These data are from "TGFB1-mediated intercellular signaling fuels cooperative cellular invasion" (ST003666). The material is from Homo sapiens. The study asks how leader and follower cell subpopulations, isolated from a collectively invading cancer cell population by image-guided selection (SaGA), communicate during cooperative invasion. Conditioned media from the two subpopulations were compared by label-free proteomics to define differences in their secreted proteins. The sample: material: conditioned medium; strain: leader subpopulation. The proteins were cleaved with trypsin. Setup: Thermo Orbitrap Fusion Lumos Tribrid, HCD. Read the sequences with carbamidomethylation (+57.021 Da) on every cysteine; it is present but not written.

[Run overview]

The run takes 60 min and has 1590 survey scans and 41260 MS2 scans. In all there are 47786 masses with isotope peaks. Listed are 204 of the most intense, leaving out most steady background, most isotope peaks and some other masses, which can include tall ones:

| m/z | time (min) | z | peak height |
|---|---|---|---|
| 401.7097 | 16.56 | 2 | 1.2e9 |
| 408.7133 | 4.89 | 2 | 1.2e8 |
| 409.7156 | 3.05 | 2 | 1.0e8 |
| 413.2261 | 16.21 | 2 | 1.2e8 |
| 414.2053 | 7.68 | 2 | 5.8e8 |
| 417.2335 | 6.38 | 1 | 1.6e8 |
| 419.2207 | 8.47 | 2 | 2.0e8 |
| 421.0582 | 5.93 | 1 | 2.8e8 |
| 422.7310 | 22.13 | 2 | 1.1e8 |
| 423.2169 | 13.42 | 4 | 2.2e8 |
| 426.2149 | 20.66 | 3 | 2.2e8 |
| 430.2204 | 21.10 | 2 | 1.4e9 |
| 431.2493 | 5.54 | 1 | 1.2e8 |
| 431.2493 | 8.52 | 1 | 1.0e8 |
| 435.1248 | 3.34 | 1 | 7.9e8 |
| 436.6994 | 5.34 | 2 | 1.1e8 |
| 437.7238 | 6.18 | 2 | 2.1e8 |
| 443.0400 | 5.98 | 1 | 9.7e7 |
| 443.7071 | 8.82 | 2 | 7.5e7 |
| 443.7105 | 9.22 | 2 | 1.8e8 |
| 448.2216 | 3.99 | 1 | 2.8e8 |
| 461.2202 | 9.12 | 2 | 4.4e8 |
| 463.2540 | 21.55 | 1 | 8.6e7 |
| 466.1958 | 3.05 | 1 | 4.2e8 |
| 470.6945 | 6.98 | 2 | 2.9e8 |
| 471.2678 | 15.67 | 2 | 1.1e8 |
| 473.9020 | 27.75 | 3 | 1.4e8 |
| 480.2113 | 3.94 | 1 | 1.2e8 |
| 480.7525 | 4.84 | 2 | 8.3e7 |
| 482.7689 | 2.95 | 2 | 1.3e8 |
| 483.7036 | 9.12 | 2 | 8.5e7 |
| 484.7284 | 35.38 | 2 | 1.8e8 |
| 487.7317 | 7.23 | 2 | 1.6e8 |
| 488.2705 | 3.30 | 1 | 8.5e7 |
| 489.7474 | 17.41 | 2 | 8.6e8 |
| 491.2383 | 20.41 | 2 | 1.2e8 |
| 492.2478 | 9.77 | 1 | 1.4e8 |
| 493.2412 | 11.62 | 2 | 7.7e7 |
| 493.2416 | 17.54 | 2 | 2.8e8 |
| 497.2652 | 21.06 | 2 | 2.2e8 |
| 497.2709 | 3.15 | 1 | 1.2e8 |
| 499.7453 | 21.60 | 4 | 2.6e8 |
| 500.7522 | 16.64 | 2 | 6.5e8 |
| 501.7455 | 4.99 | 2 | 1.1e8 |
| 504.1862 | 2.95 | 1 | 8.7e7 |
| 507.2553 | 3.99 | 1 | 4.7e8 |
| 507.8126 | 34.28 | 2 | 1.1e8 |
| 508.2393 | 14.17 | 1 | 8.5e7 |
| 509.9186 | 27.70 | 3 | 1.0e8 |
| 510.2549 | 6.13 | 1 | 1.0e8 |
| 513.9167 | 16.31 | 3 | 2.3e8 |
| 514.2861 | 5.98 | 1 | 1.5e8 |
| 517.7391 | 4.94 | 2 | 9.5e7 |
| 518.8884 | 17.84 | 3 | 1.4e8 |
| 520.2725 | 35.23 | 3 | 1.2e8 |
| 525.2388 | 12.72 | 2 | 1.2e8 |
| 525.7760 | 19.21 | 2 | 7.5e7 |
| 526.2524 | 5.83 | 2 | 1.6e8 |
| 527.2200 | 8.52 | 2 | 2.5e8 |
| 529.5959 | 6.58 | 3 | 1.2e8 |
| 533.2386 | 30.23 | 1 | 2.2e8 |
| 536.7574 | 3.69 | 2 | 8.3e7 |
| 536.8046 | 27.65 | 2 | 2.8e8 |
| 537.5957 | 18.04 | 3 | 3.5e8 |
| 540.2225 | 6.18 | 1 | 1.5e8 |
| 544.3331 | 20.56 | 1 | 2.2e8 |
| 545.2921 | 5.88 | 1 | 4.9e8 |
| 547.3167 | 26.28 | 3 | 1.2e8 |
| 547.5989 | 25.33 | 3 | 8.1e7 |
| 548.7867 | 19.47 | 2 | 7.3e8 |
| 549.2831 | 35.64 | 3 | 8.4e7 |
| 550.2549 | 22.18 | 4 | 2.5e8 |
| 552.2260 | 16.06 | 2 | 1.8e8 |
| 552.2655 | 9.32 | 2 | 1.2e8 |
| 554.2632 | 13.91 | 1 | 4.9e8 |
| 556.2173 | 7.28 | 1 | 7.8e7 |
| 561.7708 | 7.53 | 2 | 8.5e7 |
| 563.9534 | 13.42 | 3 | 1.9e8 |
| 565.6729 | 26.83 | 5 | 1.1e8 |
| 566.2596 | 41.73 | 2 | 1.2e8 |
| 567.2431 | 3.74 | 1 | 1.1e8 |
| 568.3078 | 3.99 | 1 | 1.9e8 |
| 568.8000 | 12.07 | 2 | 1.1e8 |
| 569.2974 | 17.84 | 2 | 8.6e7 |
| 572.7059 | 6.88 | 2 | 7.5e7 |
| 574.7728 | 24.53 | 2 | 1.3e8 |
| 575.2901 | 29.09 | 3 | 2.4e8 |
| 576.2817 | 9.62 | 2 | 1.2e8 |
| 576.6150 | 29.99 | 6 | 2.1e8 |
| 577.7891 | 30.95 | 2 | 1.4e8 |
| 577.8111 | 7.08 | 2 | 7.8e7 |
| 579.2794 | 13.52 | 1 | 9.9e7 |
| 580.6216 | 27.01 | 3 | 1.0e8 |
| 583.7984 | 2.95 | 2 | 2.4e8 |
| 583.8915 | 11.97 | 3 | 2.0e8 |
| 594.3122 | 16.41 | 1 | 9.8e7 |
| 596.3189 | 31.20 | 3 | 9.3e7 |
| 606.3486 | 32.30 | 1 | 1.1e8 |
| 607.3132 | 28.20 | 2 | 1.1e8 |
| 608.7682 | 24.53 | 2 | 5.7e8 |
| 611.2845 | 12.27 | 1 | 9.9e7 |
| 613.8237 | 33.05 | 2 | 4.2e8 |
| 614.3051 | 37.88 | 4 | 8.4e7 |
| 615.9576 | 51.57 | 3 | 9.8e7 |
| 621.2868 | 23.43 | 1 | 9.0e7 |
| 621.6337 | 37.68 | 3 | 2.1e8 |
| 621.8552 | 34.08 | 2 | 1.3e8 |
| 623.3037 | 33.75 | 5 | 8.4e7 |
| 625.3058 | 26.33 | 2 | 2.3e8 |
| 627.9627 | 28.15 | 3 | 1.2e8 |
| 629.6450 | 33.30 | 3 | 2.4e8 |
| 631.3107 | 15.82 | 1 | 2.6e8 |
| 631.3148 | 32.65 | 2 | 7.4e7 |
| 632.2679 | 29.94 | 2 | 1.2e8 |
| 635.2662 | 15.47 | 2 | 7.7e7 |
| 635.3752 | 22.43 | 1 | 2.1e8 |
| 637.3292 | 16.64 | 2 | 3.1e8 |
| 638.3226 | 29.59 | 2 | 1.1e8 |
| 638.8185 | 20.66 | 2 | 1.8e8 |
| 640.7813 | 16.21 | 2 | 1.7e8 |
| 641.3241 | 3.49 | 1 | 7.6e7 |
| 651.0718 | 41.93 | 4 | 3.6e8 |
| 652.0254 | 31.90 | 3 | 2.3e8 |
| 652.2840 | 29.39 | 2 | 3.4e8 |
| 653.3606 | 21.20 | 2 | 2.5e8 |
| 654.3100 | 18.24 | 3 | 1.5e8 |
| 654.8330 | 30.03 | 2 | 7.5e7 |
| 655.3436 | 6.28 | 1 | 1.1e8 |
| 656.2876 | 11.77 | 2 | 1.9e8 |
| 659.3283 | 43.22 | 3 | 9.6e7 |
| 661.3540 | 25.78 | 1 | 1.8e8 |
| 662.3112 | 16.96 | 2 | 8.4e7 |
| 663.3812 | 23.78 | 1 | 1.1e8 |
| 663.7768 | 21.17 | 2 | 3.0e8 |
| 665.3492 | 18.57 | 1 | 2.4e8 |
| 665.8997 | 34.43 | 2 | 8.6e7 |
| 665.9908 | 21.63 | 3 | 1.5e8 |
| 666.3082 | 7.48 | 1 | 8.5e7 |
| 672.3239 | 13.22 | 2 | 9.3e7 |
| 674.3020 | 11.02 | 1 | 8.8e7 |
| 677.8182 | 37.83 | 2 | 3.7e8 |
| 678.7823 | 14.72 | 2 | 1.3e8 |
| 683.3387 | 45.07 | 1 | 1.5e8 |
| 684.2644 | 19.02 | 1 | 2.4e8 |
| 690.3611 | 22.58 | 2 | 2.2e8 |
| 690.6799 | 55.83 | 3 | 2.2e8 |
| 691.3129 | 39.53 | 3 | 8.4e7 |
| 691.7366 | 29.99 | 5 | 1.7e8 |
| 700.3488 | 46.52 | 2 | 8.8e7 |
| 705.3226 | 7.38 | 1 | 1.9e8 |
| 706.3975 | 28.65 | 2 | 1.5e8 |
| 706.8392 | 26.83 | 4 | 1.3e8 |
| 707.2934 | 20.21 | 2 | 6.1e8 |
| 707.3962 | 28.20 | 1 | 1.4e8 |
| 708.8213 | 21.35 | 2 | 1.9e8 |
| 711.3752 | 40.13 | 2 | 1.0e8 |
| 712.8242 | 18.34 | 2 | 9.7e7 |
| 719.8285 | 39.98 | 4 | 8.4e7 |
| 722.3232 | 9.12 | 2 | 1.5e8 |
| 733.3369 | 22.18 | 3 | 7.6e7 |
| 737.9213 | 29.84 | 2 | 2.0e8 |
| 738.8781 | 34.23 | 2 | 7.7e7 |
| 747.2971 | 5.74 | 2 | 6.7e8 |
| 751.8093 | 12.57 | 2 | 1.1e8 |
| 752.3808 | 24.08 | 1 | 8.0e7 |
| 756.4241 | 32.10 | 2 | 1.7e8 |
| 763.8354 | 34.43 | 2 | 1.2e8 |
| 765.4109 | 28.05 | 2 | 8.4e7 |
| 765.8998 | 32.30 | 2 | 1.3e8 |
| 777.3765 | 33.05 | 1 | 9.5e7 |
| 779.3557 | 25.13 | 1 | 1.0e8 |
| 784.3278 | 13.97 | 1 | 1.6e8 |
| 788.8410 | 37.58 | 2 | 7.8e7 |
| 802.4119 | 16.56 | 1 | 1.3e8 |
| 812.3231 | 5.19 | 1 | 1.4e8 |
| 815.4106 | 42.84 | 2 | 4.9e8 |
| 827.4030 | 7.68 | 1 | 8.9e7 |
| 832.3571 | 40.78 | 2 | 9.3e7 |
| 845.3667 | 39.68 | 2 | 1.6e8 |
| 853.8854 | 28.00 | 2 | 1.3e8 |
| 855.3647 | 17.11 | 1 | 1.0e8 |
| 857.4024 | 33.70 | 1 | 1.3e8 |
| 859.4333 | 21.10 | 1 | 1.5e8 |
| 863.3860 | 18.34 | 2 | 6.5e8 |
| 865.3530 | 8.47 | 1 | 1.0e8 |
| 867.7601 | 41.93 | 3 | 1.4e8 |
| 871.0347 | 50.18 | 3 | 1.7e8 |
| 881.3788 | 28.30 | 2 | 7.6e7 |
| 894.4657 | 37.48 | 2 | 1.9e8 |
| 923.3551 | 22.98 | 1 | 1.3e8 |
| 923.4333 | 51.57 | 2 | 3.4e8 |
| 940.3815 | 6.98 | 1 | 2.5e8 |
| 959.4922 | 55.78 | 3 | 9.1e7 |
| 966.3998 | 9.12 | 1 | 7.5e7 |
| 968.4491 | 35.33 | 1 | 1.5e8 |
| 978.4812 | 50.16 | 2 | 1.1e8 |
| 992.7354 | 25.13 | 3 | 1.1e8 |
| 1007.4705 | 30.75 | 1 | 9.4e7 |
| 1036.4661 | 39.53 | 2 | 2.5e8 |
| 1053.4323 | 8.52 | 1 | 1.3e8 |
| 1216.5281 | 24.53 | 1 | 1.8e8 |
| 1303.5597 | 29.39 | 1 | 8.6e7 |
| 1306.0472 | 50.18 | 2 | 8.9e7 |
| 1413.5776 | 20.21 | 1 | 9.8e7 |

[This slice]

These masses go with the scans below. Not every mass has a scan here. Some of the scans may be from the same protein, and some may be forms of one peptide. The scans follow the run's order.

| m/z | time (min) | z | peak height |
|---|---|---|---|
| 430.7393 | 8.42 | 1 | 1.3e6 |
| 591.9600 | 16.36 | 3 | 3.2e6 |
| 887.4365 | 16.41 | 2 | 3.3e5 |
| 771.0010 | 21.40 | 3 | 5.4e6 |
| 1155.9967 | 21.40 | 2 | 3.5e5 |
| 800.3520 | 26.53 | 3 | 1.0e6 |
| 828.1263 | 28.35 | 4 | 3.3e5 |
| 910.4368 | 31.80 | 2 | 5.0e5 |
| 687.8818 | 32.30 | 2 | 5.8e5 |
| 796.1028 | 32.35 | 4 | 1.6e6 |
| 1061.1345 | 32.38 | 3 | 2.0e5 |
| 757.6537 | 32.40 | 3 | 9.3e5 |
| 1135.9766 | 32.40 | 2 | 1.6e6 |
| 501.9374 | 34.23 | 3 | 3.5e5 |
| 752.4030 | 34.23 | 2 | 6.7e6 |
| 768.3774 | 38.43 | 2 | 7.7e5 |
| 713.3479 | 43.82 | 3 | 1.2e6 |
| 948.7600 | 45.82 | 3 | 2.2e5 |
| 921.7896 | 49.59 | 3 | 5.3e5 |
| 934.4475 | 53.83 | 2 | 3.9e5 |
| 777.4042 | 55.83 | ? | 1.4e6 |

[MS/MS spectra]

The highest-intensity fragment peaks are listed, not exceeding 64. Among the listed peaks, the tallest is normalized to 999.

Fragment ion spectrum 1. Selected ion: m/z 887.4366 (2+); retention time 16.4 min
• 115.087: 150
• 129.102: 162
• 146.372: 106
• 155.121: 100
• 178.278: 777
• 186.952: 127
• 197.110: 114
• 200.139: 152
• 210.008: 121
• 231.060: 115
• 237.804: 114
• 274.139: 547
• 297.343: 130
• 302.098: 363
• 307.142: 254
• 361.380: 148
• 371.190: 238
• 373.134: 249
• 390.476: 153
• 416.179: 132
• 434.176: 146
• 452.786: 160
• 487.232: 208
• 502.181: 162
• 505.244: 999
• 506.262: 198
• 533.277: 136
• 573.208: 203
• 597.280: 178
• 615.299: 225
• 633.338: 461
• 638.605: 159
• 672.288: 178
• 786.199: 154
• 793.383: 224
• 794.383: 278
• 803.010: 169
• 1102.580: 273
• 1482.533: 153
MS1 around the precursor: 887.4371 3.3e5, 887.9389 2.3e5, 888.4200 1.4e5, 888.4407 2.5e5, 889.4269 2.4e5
What each peak is:
307.142 y(2)+
505.244 y(4)+
633.338 y(5)+
1102.580 y(9)+
373.134 b(4)+
573.208 b(6)+
672.288 b(7)+
129.102 y(1)-H2O+
487.232 y(4)-H2O+
115.087 a(2)+
302.098 internal ADD
371.190 internal EIQ
Peptide: AADDAEVEIQVKPTCK, very likely, 90%
From: Calsyntenin-3 (CLSTN3, Q9BQT9)

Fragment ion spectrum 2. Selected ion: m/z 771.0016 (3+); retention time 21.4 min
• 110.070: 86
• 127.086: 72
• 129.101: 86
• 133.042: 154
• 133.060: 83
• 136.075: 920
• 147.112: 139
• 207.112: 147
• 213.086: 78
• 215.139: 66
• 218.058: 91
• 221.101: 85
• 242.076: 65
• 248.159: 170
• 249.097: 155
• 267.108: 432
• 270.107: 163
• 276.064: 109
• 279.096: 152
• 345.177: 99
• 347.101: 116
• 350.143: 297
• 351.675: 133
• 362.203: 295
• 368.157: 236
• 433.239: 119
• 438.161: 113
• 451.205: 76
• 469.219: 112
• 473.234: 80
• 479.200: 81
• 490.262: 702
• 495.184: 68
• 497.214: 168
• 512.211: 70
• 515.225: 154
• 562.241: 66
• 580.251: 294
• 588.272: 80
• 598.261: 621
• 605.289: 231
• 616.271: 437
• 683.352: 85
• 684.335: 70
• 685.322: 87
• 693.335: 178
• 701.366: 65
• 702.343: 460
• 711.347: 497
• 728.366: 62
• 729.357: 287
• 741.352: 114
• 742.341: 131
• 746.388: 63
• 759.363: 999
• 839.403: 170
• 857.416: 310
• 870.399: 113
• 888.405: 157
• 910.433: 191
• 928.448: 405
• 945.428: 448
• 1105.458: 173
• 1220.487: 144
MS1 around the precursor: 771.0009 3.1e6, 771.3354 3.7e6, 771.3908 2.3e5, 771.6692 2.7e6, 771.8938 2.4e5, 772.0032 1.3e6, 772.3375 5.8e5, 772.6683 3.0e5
What each peak is:
147.112 y(1)+
248.159 y(2)+
362.203 y(3)+
433.239 y(4)+
490.262 y(5)+
605.289 y(6)+
702.343 y(7)+
351.675 y(7)++
759.363 y(8)+
888.405 y(9)+
945.428 y(10)+
1105.458 y(11)+
1220.487 y(12)+
267.108 b(2)+
368.157 b(3)+
515.225 b(4)+
616.271 b(5)+
729.357 b(6)+
857.416 b(7)+
928.448 b(8)+
129.101 y(1)-H2O+
345.177 y(3)-NH3+
473.234 y(5)-NH3+
684.335 y(7)-H2O+
685.322 y(7)-NH3+
741.352 y(8)-H2O+
742.341 y(8)-NH3+
870.399 y(9)-H2O+
249.097 b(2)-H2O+
350.143 b(3)-H2O+
497.214 b(4)-H2O+
598.261 b(5)-H2O+
711.347 b(6)-H2O+
839.403 b(7)-H2O+
910.433 b(8)-H2O+
701.366 a(6)+
213.086 internal PD
215.139 internal TI
218.058 internal CG
270.107 internal GPD
276.064 internal DC
279.096 internal YD
347.101 internal CGE
110.070 imm. H
133.042 imm. C(cam)
136.075 imm. Y
Peptide: EHTFTIQAYDCGEGPDGANTK, near certain, 99%
From: Calsyntenin-3 (CLSTN3, Q9BQT9)

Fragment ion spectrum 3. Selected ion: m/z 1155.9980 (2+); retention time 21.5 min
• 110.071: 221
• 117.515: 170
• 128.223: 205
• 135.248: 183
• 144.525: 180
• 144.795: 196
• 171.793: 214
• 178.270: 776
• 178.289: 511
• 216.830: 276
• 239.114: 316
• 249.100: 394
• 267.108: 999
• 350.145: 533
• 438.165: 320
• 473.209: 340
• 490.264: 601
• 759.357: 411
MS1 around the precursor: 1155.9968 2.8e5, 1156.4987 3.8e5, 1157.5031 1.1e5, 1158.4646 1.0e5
The same neutral mass as scan 2, at another charge and at about the same time. Shared peaks include scan 2's b(2)+, y(5)+ and y(8)+.
What each peak is:
490.264 y(5)+
759.357 y(8)+
473.209 y(10)++
267.108 b(2)+
249.100 b(2)-H2O+
350.145 b(3)-H2O+
239.114 a(2)+
110.071 imm. H
Peptide: EHTFTIQAYDCGEGPDGANTK, toss-up, 60%; alternatively other, toss-up, 40%
From: Calsyntenin-3 (CLSTN3, Q9BQT9), if the peptide is right

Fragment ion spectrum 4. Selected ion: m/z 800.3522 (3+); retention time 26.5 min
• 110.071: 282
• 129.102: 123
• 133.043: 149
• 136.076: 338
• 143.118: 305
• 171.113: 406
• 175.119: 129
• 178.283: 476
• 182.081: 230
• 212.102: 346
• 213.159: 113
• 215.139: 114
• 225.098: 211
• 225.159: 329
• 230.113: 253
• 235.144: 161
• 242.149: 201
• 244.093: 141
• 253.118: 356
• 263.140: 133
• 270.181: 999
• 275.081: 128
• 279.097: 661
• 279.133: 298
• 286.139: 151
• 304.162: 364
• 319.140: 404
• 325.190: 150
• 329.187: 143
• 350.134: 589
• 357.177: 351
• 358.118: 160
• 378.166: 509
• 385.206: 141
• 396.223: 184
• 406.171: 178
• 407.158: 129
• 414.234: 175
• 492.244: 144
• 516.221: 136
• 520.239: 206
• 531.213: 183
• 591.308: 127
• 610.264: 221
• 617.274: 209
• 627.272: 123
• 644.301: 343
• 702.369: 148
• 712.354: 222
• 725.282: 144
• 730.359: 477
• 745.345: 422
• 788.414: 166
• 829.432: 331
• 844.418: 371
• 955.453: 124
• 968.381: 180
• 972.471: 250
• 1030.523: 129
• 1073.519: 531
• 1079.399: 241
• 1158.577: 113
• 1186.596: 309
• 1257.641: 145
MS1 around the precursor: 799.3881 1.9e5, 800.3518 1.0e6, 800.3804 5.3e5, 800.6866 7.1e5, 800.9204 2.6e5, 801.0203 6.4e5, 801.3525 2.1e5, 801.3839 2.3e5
What each peak is:
182.081 y(1)+
319.140 y(2)+
406.171 y(3)+
610.264 y(5)+
725.282 y(6)+
968.381 y(8)+
516.221 b(4)+
617.274 b(5)+
730.359 b(6)+
829.432 b(7)+
1079.399 y(9)-NH3+
712.354 b(6)-H2O+
357.177 b(6)-NH3++
702.369 a(6)+
407.158 internal DGFS
110.071 imm. H
133.043 imm. C(cam)
136.076 imm. Y
Peptide: KEEETIVCNTVQNEDGFSHY, near certain, 99%
From: Calsyntenin-3 (CLSTN3, Q9BQT9)

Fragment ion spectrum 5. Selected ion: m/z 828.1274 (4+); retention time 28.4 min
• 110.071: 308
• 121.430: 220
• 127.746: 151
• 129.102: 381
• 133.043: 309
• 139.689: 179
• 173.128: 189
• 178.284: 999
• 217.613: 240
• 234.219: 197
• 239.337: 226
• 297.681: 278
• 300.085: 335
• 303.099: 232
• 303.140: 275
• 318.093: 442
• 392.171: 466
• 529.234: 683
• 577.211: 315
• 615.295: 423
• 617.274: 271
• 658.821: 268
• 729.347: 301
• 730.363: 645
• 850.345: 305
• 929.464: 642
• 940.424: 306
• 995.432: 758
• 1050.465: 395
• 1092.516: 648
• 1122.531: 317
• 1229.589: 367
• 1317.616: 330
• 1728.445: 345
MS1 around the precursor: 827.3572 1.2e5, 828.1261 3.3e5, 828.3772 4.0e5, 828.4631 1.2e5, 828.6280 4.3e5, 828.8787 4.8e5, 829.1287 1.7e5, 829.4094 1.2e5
Against scan 4, the neutral mass is about 910.45 Da heavier. Recurring here: that scan's b(5)+ and b(6)+. Moved by the same mass: scan 4's y(1)+ to 1092.516 (y(9)+ here), y(2)+ to 1229.589 (y(10)+ here).
What each peak is:
392.171 y(3)+
529.234 y(4)+
729.347 y(6)+
929.464 y(8)+
1092.516 y(9)+
1229.589 y(10)+
615.295 y(10)++
658.821 y(11)++
617.274 b(5)+
730.363 b(6)+
995.432 y(17)-NH3++
110.071 imm. H
133.043 imm. C(cam)
Peptide: KEEETIVCNTVQNEDGFSHYSLTVHGCR, very likely, 90%
From: Calsyntenin-3 (CLSTN3, Q9BQT9)

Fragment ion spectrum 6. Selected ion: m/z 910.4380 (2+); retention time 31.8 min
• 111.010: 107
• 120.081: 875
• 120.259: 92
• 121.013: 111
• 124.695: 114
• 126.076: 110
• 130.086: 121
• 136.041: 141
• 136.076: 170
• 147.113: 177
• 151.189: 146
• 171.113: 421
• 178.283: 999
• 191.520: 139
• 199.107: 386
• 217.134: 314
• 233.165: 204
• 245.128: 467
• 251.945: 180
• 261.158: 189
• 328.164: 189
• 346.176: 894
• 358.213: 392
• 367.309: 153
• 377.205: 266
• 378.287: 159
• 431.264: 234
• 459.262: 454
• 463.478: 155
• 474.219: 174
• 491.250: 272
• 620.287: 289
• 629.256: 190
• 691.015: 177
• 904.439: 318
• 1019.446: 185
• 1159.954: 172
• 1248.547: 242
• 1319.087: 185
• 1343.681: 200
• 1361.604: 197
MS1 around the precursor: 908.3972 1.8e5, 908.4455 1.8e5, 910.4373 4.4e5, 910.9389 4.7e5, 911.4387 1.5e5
What each peak is:
147.113 y(1)+
377.205 y(3)+
491.250 y(4)+
620.287 y(5)+
904.439 y(8)+
1019.446 y(9)+
1248.547 y(11)+
1361.604 y(12)+
199.107 b(2)+
346.176 b(3)+
459.262 b(4)+
130.086 y(1)-NH3+
474.219 y(4)-NH3+
328.164 b(3)-H2O+
171.113 a(2)+
431.264 a(4)+
217.134 internal PF-CO
233.165 internal FL-CO
245.128 internal PF
261.158 internal FL
358.213 internal PFL
120.081 imm. F
Peptide: TPFLIDNDGNIENTEK, near certain, 99%
From: Calsyntenin-3 (CLSTN3, Q9BQT9)

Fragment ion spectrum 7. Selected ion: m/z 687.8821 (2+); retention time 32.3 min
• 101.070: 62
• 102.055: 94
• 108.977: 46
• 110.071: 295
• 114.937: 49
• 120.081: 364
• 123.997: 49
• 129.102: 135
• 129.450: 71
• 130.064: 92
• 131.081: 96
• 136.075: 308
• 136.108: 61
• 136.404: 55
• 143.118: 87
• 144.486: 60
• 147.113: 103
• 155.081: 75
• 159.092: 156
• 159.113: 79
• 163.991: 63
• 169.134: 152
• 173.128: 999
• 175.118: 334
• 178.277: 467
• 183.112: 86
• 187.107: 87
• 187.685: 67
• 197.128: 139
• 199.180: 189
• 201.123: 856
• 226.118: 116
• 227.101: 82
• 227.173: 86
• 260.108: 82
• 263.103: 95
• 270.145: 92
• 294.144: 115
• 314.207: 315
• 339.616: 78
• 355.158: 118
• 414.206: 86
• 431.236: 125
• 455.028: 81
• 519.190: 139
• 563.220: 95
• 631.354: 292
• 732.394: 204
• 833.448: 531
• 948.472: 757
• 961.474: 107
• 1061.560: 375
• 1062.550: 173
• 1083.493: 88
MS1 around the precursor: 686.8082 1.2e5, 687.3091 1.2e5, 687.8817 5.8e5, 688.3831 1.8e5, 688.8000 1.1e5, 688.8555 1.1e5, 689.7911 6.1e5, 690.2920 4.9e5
What each peak is:
175.118 y(1)+
431.236 y(3)+
631.354 y(5)+
732.394 y(6)+
833.448 y(7)+
948.472 y(8)+
1061.560 y(9)+
201.123 b(2)+
314.207 b(3)+
414.206 y(3)-NH3+
183.112 b(2)-H2O+
173.128 a(2)+
199.180 internal LL-CO
227.173 internal LL
101.070 imm. Q
Peptide: SLLLDTTSLQQR, near certain, 99%
From: Calsyntenin-3 (CLSTN3, Q9BQT9)

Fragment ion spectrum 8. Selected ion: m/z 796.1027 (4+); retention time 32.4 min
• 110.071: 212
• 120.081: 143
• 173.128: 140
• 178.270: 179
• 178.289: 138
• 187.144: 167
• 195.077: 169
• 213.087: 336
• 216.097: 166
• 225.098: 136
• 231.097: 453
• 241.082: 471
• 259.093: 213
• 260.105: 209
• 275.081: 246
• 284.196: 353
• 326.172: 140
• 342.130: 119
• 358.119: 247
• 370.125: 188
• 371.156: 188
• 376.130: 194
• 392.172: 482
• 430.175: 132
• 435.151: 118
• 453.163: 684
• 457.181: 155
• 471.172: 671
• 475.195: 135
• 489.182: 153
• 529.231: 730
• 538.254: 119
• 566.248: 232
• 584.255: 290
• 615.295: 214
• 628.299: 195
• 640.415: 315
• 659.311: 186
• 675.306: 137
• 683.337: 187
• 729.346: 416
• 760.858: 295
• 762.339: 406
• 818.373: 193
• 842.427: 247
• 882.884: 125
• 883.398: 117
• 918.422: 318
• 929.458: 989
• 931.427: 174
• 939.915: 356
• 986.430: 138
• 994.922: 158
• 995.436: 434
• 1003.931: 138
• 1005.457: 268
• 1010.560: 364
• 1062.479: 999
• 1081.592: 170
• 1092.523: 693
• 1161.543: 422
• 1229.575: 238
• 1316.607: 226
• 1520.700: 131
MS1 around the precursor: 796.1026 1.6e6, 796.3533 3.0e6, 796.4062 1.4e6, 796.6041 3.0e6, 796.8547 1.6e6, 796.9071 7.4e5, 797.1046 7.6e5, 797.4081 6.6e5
Against scan 5, the neutral mass is about 128.10 Da lighter. The peaks in common include that scan's y(3)+, y(4)+, y(6)+, y(8)+, y(9)+, y(10)+ and y(10)++. Moved by the same mass: that scan's b(5)+ to 489.182 (b(4)+ here).
What each peak is:
392.172 y(3)+
529.231 y(4)+
628.299 y(5)+
729.346 y(6)+
842.427 y(7)+
929.458 y(8)+
1092.523 y(9)+
1229.575 y(10)+
615.295 y(10)++
1316.607 y(11)+
1520.700 y(13)+
760.858 y(13)++
818.373 y(14)++
882.884 y(15)++
939.915 y(16)++
1003.931 y(17)++
259.093 b(2)+
489.182 b(4)+
538.254 y(9)-NH3++
994.922 y(17)-H2O++
995.436 y(17)-NH3++
241.082 b(2)-H2O+
370.125 b(3)-H2O+
471.172 b(4)-H2O+
584.255 b(5)-H2O+
231.097 a(2)+
216.097 internal NT
225.098 internal SH
260.105 internal VC
275.081 internal CN
358.119 internal CNT-H2O
376.130 internal CNT
475.195 internal VCNT
110.071 imm. H
120.081 imm. F
Peptide: EEETIVCNTVQNEDGFSHYSLTVHGCR, near certain, 99%
From: Calsyntenin-3 (CLSTN3, Q9BQT9)

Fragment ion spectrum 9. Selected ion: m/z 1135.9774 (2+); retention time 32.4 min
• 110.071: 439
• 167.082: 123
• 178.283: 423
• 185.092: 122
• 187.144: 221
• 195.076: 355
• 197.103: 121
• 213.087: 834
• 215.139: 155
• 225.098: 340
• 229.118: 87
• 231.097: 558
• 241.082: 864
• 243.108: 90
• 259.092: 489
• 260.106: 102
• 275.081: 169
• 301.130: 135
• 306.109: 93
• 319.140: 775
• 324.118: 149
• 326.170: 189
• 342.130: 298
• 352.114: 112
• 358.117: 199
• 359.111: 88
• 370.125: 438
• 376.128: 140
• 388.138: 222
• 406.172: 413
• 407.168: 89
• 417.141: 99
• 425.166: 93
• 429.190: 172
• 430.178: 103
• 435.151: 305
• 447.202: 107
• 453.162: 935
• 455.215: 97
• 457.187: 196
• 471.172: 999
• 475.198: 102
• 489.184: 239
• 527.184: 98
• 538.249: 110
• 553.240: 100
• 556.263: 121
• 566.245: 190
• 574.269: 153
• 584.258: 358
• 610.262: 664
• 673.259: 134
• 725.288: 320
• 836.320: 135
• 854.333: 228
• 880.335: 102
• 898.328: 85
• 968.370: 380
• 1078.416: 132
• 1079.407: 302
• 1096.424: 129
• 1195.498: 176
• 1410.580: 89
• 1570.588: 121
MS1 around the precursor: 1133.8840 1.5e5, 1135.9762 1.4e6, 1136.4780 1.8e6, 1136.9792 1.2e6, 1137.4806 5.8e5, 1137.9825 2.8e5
Relative to scan 4, this peptide measures about 128.09 Da lighter. Shared peaks include scan 4's y(2)+, y(3)+, y(5)+, y(6)+ and y(8)+. Moved by the same mass: that scan's b(5)+ to 489.184 (b(4)+ here).
What each peak is:
319.140 y(2)+
406.172 y(3)+
553.240 y(4)+
610.262 y(5)+
725.288 y(6)+
854.333 y(7)+
968.370 y(8)+
1096.424 y(9)+
1195.498 y(10)+
1410.580 y(12)+
259.092 b(2)+
388.138 b(3)+
489.184 b(4)+
301.130 y(2)-H2O+
836.320 y(7)-H2O+
1078.416 y(9)-H2O+
1079.407 y(9)-NH3+
241.082 b(2)-H2O+
370.125 b(3)-H2O+
471.172 b(4)-H2O+
584.258 b(5)-H2O+
231.097 a(2)+
187.144 internal TI-CO
197.103 internal SH-CO
215.139 internal TI
225.098 internal SH
243.108 internal QN
260.106 internal VC
275.081 internal CN
358.117 internal CNT-H2O
376.128 internal CNT
429.190 internal GFSH
475.198 internal VCNT
110.071 imm. H
Peptide: EEETIVCNTVQNEDGFSHY, near certain, 99%
From: Calsyntenin-3 (CLSTN3, Q9BQT9)

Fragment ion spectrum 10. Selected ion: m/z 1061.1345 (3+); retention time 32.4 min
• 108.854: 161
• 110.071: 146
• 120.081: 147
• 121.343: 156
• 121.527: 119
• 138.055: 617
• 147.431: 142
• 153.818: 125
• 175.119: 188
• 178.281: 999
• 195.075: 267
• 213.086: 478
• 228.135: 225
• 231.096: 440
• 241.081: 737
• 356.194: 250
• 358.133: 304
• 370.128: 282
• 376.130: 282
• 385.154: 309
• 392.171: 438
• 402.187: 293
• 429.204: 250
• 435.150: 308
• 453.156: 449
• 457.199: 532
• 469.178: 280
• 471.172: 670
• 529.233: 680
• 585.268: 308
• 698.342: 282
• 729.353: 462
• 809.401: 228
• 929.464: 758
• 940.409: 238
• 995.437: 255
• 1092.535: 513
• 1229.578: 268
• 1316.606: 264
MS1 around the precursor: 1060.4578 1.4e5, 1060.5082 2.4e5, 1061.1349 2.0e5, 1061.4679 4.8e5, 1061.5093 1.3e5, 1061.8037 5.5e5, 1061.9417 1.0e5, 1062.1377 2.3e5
The same neutral mass as scan 8, at another charge and at about the same time. The peaks in common include scan 8's y(3)+, y(4)+, y(6)+, y(8)+, y(9)+, y(10)+ and y(11)+.
What each peak is:
175.119 y(1)+
392.171 y(3)+
529.233 y(4)+
729.353 y(6)+
929.464 y(8)+
1092.535 y(9)+
1229.578 y(10)+
1316.606 y(11)+
995.437 y(17)-NH3++
241.081 b(2)-H2O+
370.128 b(3)-H2O+
471.172 b(4)-H2O+
231.096 a(2)+
228.135 internal VQ
376.130 internal CNT
110.071 imm. H
120.081 imm. F
Peptide: EEETIVCNTVQNEDGFSHYSLTVHGCR, very likely, 90%
From: Calsyntenin-3 (CLSTN3, Q9BQT9)

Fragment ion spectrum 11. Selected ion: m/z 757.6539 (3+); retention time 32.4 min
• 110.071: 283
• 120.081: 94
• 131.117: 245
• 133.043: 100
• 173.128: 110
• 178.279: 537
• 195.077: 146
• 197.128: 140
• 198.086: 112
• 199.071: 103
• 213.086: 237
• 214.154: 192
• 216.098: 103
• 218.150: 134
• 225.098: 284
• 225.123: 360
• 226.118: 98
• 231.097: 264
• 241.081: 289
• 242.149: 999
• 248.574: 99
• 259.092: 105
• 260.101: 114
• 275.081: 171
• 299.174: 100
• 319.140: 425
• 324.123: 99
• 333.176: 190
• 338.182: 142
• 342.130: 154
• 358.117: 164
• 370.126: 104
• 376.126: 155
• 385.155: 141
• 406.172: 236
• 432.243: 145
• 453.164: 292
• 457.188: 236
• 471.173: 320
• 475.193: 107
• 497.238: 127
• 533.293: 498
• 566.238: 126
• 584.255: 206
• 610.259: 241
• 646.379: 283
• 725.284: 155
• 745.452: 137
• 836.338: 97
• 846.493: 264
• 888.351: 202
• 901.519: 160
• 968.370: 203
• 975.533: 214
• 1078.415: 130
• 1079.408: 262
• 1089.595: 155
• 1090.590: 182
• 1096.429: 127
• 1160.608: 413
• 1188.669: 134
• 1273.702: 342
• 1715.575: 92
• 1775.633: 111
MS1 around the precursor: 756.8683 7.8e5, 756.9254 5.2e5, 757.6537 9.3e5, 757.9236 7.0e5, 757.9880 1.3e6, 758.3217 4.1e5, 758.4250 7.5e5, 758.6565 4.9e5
The same neutral mass as scan 9, at another charge and at about the same time. Recurring here: scan 9's b(2)+, y(2)+, y(3)+, y(5)+, y(6)+, y(8)+ and y(9)+.
What each peak is:
319.140 y(2)+
406.172 y(3)+
610.259 y(5)+
725.284 y(6)+
968.370 y(8)+
1096.429 y(9)+
259.092 b(2)+
1078.415 y(9)-H2O+
1079.408 y(9)-NH3+
241.081 b(2)-H2O+
370.126 b(3)-H2O+
471.173 b(4)-H2O+
584.255 b(5)-H2O+
231.097 a(2)+
358.117 internal CNT-H2O
376.126 internal CNT
475.193 internal VCNT
110.071 imm. H
120.081 imm. F
133.043 imm. C(cam)
Peptide: EEETIVCNTVQNEDGFSHY, very likely, 90%
From: Calsyntenin-3 (CLSTN3, Q9BQT9)

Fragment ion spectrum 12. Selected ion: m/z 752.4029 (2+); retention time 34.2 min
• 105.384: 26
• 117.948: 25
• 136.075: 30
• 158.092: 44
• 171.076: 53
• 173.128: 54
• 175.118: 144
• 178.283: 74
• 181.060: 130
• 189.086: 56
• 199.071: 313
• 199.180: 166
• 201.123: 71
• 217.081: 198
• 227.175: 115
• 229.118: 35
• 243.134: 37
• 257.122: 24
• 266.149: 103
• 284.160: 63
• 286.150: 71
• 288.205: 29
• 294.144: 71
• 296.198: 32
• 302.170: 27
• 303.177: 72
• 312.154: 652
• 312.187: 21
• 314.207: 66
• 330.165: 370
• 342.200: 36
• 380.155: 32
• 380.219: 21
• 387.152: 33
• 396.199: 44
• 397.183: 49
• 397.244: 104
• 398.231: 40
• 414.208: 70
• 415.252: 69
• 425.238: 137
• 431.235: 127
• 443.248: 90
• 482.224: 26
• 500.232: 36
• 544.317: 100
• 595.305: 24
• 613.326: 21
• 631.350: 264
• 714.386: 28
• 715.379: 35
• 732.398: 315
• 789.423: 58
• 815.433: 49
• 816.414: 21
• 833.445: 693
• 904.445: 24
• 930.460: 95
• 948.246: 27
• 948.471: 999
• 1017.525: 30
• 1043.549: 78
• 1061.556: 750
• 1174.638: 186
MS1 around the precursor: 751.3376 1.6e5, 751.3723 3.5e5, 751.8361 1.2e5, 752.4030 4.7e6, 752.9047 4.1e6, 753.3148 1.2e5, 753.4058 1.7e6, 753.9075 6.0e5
Relative to scan 7, the neutral mass is about 129.04 Da heavier. The peaks in common include that scan's y(1)+, y(3)+, y(5)+, y(6)+, y(7)+, y(8)+ and y(9)+. Shifted by that mass: that scan's b(2)+ to 330.165 (b(3)+ here), b(3)+ to 443.248 (b(4)+ here).
What each peak is:
175.118 y(1)+
303.177 y(2)+
431.235 y(3)+
544.317 y(4)+
631.350 y(5)+
732.398 y(6)+
833.445 y(7)+
948.471 y(8)+
1061.556 y(9)+
1174.638 y(10)+
217.081 b(2)+
330.165 b(3)+
443.248 b(4)+
158.092 y(1)-NH3+
286.150 y(2)-NH3+
414.208 y(3)-NH3+
714.386 y(6)-H2O+
815.433 y(7)-H2O+
816.414 y(7)-NH3+
930.460 y(8)-H2O+
1043.549 y(9)-H2O+
199.071 b(2)-H2O+
312.154 b(3)-H2O+
425.238 b(4)-H2O+
189.086 a(2)+
302.170 a(3)+
415.252 a(4)+
173.128 internal SL-CO
199.180 internal LL-CO
201.123 internal SL
227.175 internal LL
229.118 internal LD
257.122 internal QQ
296.198 internal SLL-H2O
314.207 internal SLL
342.200 internal LLD
Peptide: ESLLLDTTSLQQR, near certain, 99%
From: Calsyntenin-3 (CLSTN3, Q9BQT9)

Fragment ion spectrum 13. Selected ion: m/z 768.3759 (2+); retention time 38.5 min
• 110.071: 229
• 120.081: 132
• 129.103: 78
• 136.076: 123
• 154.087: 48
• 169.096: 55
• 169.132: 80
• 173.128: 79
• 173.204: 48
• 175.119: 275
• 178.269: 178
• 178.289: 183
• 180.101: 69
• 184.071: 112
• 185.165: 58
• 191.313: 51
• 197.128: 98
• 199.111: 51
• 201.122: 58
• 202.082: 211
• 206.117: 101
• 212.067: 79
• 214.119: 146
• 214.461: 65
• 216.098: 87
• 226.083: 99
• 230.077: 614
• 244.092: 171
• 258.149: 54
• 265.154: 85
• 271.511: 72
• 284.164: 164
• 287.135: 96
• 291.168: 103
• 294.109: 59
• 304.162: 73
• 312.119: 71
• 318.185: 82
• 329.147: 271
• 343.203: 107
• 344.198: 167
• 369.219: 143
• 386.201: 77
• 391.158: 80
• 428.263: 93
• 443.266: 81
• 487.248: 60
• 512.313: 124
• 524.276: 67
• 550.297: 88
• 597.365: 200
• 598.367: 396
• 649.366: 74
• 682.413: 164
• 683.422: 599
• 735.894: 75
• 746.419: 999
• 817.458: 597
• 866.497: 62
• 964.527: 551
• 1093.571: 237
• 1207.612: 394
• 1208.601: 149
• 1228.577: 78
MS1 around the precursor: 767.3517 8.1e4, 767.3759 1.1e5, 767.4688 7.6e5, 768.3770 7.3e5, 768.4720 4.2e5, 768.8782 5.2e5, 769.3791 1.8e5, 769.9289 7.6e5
What each peak is:
175.119 y(1)+
304.162 y(2)+
550.297 y(4)+
649.366 y(5)+
746.419 y(6)+
817.458 y(7)+
964.527 y(8)+
1093.571 y(9)+
1207.612 y(10)+
230.077 b(2)+
329.147 b(3)+
287.135 y(2)-NH3+
386.201 y(3)-NH3+
212.067 b(2)-H2O+
312.119 b(3)-NH3+
202.082 a(2)+
169.096 internal AP
169.132 internal PV-CO
197.128 internal PV
214.119 internal VN
216.098 internal NE-CO
226.083 internal NE-H2O
244.092 internal NE
344.198 internal PVF
443.266 internal PVFV
120.081 imm. F
Peptide: NDVNEFAPVFVER, near certain, 99%
From: Calsyntenin-3 (CLSTN3, Q9BQT9)

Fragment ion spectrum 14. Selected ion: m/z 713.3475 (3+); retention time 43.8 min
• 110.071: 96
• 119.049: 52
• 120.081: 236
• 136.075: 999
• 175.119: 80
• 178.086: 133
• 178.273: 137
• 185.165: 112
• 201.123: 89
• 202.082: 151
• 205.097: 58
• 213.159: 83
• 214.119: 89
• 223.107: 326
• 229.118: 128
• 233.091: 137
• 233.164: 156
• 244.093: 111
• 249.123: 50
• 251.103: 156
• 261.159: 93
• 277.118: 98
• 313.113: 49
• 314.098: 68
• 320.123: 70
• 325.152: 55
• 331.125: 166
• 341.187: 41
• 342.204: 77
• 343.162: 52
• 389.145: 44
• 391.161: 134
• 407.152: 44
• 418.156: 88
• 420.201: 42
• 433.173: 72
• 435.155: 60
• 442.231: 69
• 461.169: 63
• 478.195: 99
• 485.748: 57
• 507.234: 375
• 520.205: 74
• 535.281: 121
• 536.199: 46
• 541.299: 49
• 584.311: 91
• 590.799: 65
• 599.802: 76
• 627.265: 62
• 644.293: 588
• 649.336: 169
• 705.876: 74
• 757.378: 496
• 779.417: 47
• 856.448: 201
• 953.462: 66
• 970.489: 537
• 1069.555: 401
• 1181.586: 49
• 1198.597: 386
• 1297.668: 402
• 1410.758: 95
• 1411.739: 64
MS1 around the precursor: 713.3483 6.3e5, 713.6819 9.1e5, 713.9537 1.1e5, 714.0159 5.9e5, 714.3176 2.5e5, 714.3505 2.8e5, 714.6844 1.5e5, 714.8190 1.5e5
What each peak is:
175.119 y(1)+
420.201 y(3)+
507.234 y(4)+
644.293 y(5)+
757.378 y(6)+
856.448 y(7)+
970.489 y(8)+
485.748 y(8)++
1069.555 y(9)+
535.281 y(9)++
1198.597 y(10)+
599.802 y(10)++
1297.668 y(11)+
649.336 y(11)++
1410.758 y(12)+
705.876 y(12)++
779.417 y(13)++
251.103 b(2)+
627.265 y(5)-NH3+
953.462 y(8)-NH3+
1181.586 y(10)-NH3+
590.799 y(10)-H2O++
233.091 b(2)-H2O+
320.123 b(3)-H2O+
435.155 b(4)-NH3+
223.107 a(2)+
185.165 internal IV-CO
201.123 internal VE-CO
202.082 internal SN
213.159 internal IV
214.119 internal VN
229.118 internal VE
233.164 internal FI-CO
244.093 internal NE
249.123 internal EF-CO
261.159 internal FI
277.118 internal EF
313.113 internal SNE-H2O
325.152 internal EVN-H2O
331.125 internal SNE
342.204 internal IVE
343.162 internal EVN
391.161 internal NEF
418.156 internal SSNE
442.231 internal VEVN
478.195 internal SNEF
110.071 imm. H
120.081 imm. F
136.075 imm. Y
Peptide: YSSNEFIVEVNVLHSMNR, near certain, 99%
From: Calsyntenin-3 (CLSTN3, Q9BQT9)

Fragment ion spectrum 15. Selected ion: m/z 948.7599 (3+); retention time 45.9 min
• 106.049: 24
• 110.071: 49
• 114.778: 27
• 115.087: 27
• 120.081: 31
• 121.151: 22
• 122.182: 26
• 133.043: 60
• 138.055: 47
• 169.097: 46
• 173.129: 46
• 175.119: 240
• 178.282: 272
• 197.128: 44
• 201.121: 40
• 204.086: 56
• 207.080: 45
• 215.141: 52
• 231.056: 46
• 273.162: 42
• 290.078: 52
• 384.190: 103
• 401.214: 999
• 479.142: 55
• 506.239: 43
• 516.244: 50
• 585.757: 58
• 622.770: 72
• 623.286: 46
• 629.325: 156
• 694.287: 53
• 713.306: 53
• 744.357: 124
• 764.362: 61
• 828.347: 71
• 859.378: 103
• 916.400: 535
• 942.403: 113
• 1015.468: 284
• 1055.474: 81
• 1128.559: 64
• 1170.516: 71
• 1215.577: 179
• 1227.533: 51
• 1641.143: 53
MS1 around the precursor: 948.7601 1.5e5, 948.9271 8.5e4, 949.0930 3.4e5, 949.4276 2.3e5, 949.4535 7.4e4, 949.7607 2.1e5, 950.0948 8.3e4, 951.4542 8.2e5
What each peak is:
175.119 y(1)+
401.214 y(3)+
516.244 y(4)+
629.325 y(5)+
744.357 y(6)+
859.378 y(7)+
916.400 y(8)+
1015.468 y(9)+
1128.559 y(10)+
1215.577 y(11)+
479.142 b(4)+
828.347 b(7)+
942.403 b(8)+
1055.474 b(9)+
1170.516 b(10)+
585.757 b(10)++
1227.533 b(11)+
694.287 b(12)++
384.190 y(3)-NH3+
764.362 b(7)-CH4SO+
207.080 a(2)+
173.129 internal IS-CO
201.121 internal IS
290.078 internal CE
110.071 imm. H
133.043 imm. C(cam)
Peptide: M[Oxidation]SDEIVHNLDGCEISLVGDDLDPER, near certain, 99%
From: Calsyntenin-3 (CLSTN3, Q9BQT9)

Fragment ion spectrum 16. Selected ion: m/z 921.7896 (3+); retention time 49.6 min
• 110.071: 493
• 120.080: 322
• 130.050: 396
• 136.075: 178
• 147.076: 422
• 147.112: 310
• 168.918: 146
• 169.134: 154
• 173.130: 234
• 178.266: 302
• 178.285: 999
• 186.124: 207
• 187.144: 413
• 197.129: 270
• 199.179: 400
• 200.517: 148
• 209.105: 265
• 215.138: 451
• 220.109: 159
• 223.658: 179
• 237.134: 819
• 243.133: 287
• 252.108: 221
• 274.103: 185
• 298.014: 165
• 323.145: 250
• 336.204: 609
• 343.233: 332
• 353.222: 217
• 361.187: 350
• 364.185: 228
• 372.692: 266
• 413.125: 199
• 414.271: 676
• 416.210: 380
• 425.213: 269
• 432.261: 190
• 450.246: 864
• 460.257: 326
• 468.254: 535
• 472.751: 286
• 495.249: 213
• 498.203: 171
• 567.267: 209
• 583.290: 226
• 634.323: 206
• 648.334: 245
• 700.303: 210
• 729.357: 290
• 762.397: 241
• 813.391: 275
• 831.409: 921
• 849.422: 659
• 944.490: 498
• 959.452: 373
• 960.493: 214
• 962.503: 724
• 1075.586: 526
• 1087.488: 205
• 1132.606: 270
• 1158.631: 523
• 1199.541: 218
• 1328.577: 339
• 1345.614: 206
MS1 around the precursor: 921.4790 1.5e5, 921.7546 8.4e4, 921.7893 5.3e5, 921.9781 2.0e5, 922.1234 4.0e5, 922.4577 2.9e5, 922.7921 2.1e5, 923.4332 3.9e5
What each peak is:
147.076 y(1)+
468.254 y(4)+
729.357 y(6)+
959.452 y(8)+
1345.614 y(12)+
237.134 b(2)+
336.204 b(3)+
450.246 b(4)+
634.323 b(6)+
762.397 b(7)+
849.422 b(8)+
425.213 b(8)++
962.503 b(9)+
1075.586 b(10)+
130.050 y(1)-NH3+
243.133 y(2)-NH3+
813.391 y(7)-NH3+
1328.577 y(12)-NH3+
372.692 b(7)-H2O++
831.409 b(8)-H2O+
416.210 b(8)-H2O++
944.490 b(9)-H2O+
472.751 b(9)-H2O++
1158.631 b(11)-H2O+
187.144 internal LT-CO
197.129 internal LT-H2O
209.105 internal HA
215.138 internal LT
252.108 internal NH
323.145 internal NHA
110.071 imm. H
120.080 imm. F
Peptide: VHVNPSQSLLTLEGDDVETFNHALQ, near certain, 99%
From: Calsyntenin-3 (CLSTN3, Q9BQT9)

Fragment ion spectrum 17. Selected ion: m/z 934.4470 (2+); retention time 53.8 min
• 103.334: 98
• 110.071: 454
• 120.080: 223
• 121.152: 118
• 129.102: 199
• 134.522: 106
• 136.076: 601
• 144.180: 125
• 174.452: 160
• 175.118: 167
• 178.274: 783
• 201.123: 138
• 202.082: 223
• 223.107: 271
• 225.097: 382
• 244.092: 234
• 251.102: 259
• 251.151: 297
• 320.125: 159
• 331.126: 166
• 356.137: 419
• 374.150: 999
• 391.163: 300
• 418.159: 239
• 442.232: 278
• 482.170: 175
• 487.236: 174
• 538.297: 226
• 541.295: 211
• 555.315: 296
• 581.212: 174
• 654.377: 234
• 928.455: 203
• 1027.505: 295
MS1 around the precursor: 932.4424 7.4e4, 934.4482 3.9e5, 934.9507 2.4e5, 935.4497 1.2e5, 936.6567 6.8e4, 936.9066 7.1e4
Compared with scan 14, the neutral mass is about 270.14 Da lighter. The peaks in common include scan 14's b(2)+. Moved by the same mass: that scan's y(5)+ to 374.150 (y(3)+ here), y(6)+ to 487.236 (y(4)+ here), y(10)+ to 928.455 (y(8)+ here), y(11)+ to 1027.505 (y(9)+ here).
What each peak is:
374.150 y(3)+
487.236 y(4)+
928.455 y(8)+
1027.505 y(9)+
251.102 b(2)+
581.212 b(5)+
356.137 y(3)-H2O+
320.125 b(3)-H2O+
223.107 a(2)+
202.082 internal SN
225.097 internal HS
244.092 internal NE
251.151 internal LH
331.126 internal SNE
391.163 internal NEF
418.159 internal SSNE
442.232 internal VEVN
110.071 imm. H
120.080 imm. F
136.076 imm. Y
Peptide: YSSNEFIVEVNVLHSM, very likely, 90%
From: Calsyntenin-3 (CLSTN3, Q9BQT9)

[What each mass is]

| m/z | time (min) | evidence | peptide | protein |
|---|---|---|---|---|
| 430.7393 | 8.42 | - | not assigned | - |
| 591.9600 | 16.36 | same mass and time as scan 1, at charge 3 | AADDAEVEIQVKPTCK | CLSTN3 |
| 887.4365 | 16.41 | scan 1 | AADDAEVEIQVKPTCK | CLSTN3 |
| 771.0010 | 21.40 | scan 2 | EHTFTIQAYDCGEGPDGANTK | CLSTN3 |
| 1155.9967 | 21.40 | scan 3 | EHTFTIQAYDCGEGPDGANTK (uncertain) | CLSTN3, if the peptide is right |
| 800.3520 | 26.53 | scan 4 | KEEETIVCNTVQNEDGFSHY | CLSTN3 |
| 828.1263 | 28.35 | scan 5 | KEEETIVCNTVQNEDGFSHYSLTVHGCR | CLSTN3 |
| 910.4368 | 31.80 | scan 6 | TPFLIDNDGNIENTEK | CLSTN3 |
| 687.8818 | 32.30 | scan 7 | SLLLDTTSLQQR | CLSTN3 |
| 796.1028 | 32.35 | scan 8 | EEETIVCNTVQNEDGFSHYSLTVHGCR | CLSTN3 |
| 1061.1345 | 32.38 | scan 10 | EEETIVCNTVQNEDGFSHYSLTVHGCR | CLSTN3 |
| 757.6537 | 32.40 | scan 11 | EEETIVCNTVQNEDGFSHY | CLSTN3 |
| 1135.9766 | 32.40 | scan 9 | EEETIVCNTVQNEDGFSHY | CLSTN3 |
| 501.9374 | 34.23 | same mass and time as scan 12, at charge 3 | ESLLLDTTSLQQR | CLSTN3 |
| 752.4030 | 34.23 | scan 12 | ESLLLDTTSLQQR | CLSTN3 |
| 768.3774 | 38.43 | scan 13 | NDVNEFAPVFVER | CLSTN3 |
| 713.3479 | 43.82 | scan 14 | YSSNEFIVEVNVLHSMNR | CLSTN3 |
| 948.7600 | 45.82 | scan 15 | M[Oxidation]SDEIVHNLDGCEISLVGDDLDPER | CLSTN3 |
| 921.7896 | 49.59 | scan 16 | VHVNPSQSLLTLEGDDVETFNHALQ | CLSTN3 |
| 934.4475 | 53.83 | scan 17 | YSSNEFIVEVNVLHSM | CLSTN3 |
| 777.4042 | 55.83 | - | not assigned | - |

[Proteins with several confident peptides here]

- Scans 1, 2, 4, 5, 6, 7, 8, 9, 10, 11, 12, 13, 14, 15, 16 and 17: 14 peptides of Calsyntenin-3 (CLSTN3, Q9BQT9). These scans cover residues 104-124, 136-148, 190-205, 228-243, 391-418, 567-591, 697-734 and 789-806 of its 956 residues. Scan 3 may belong here too.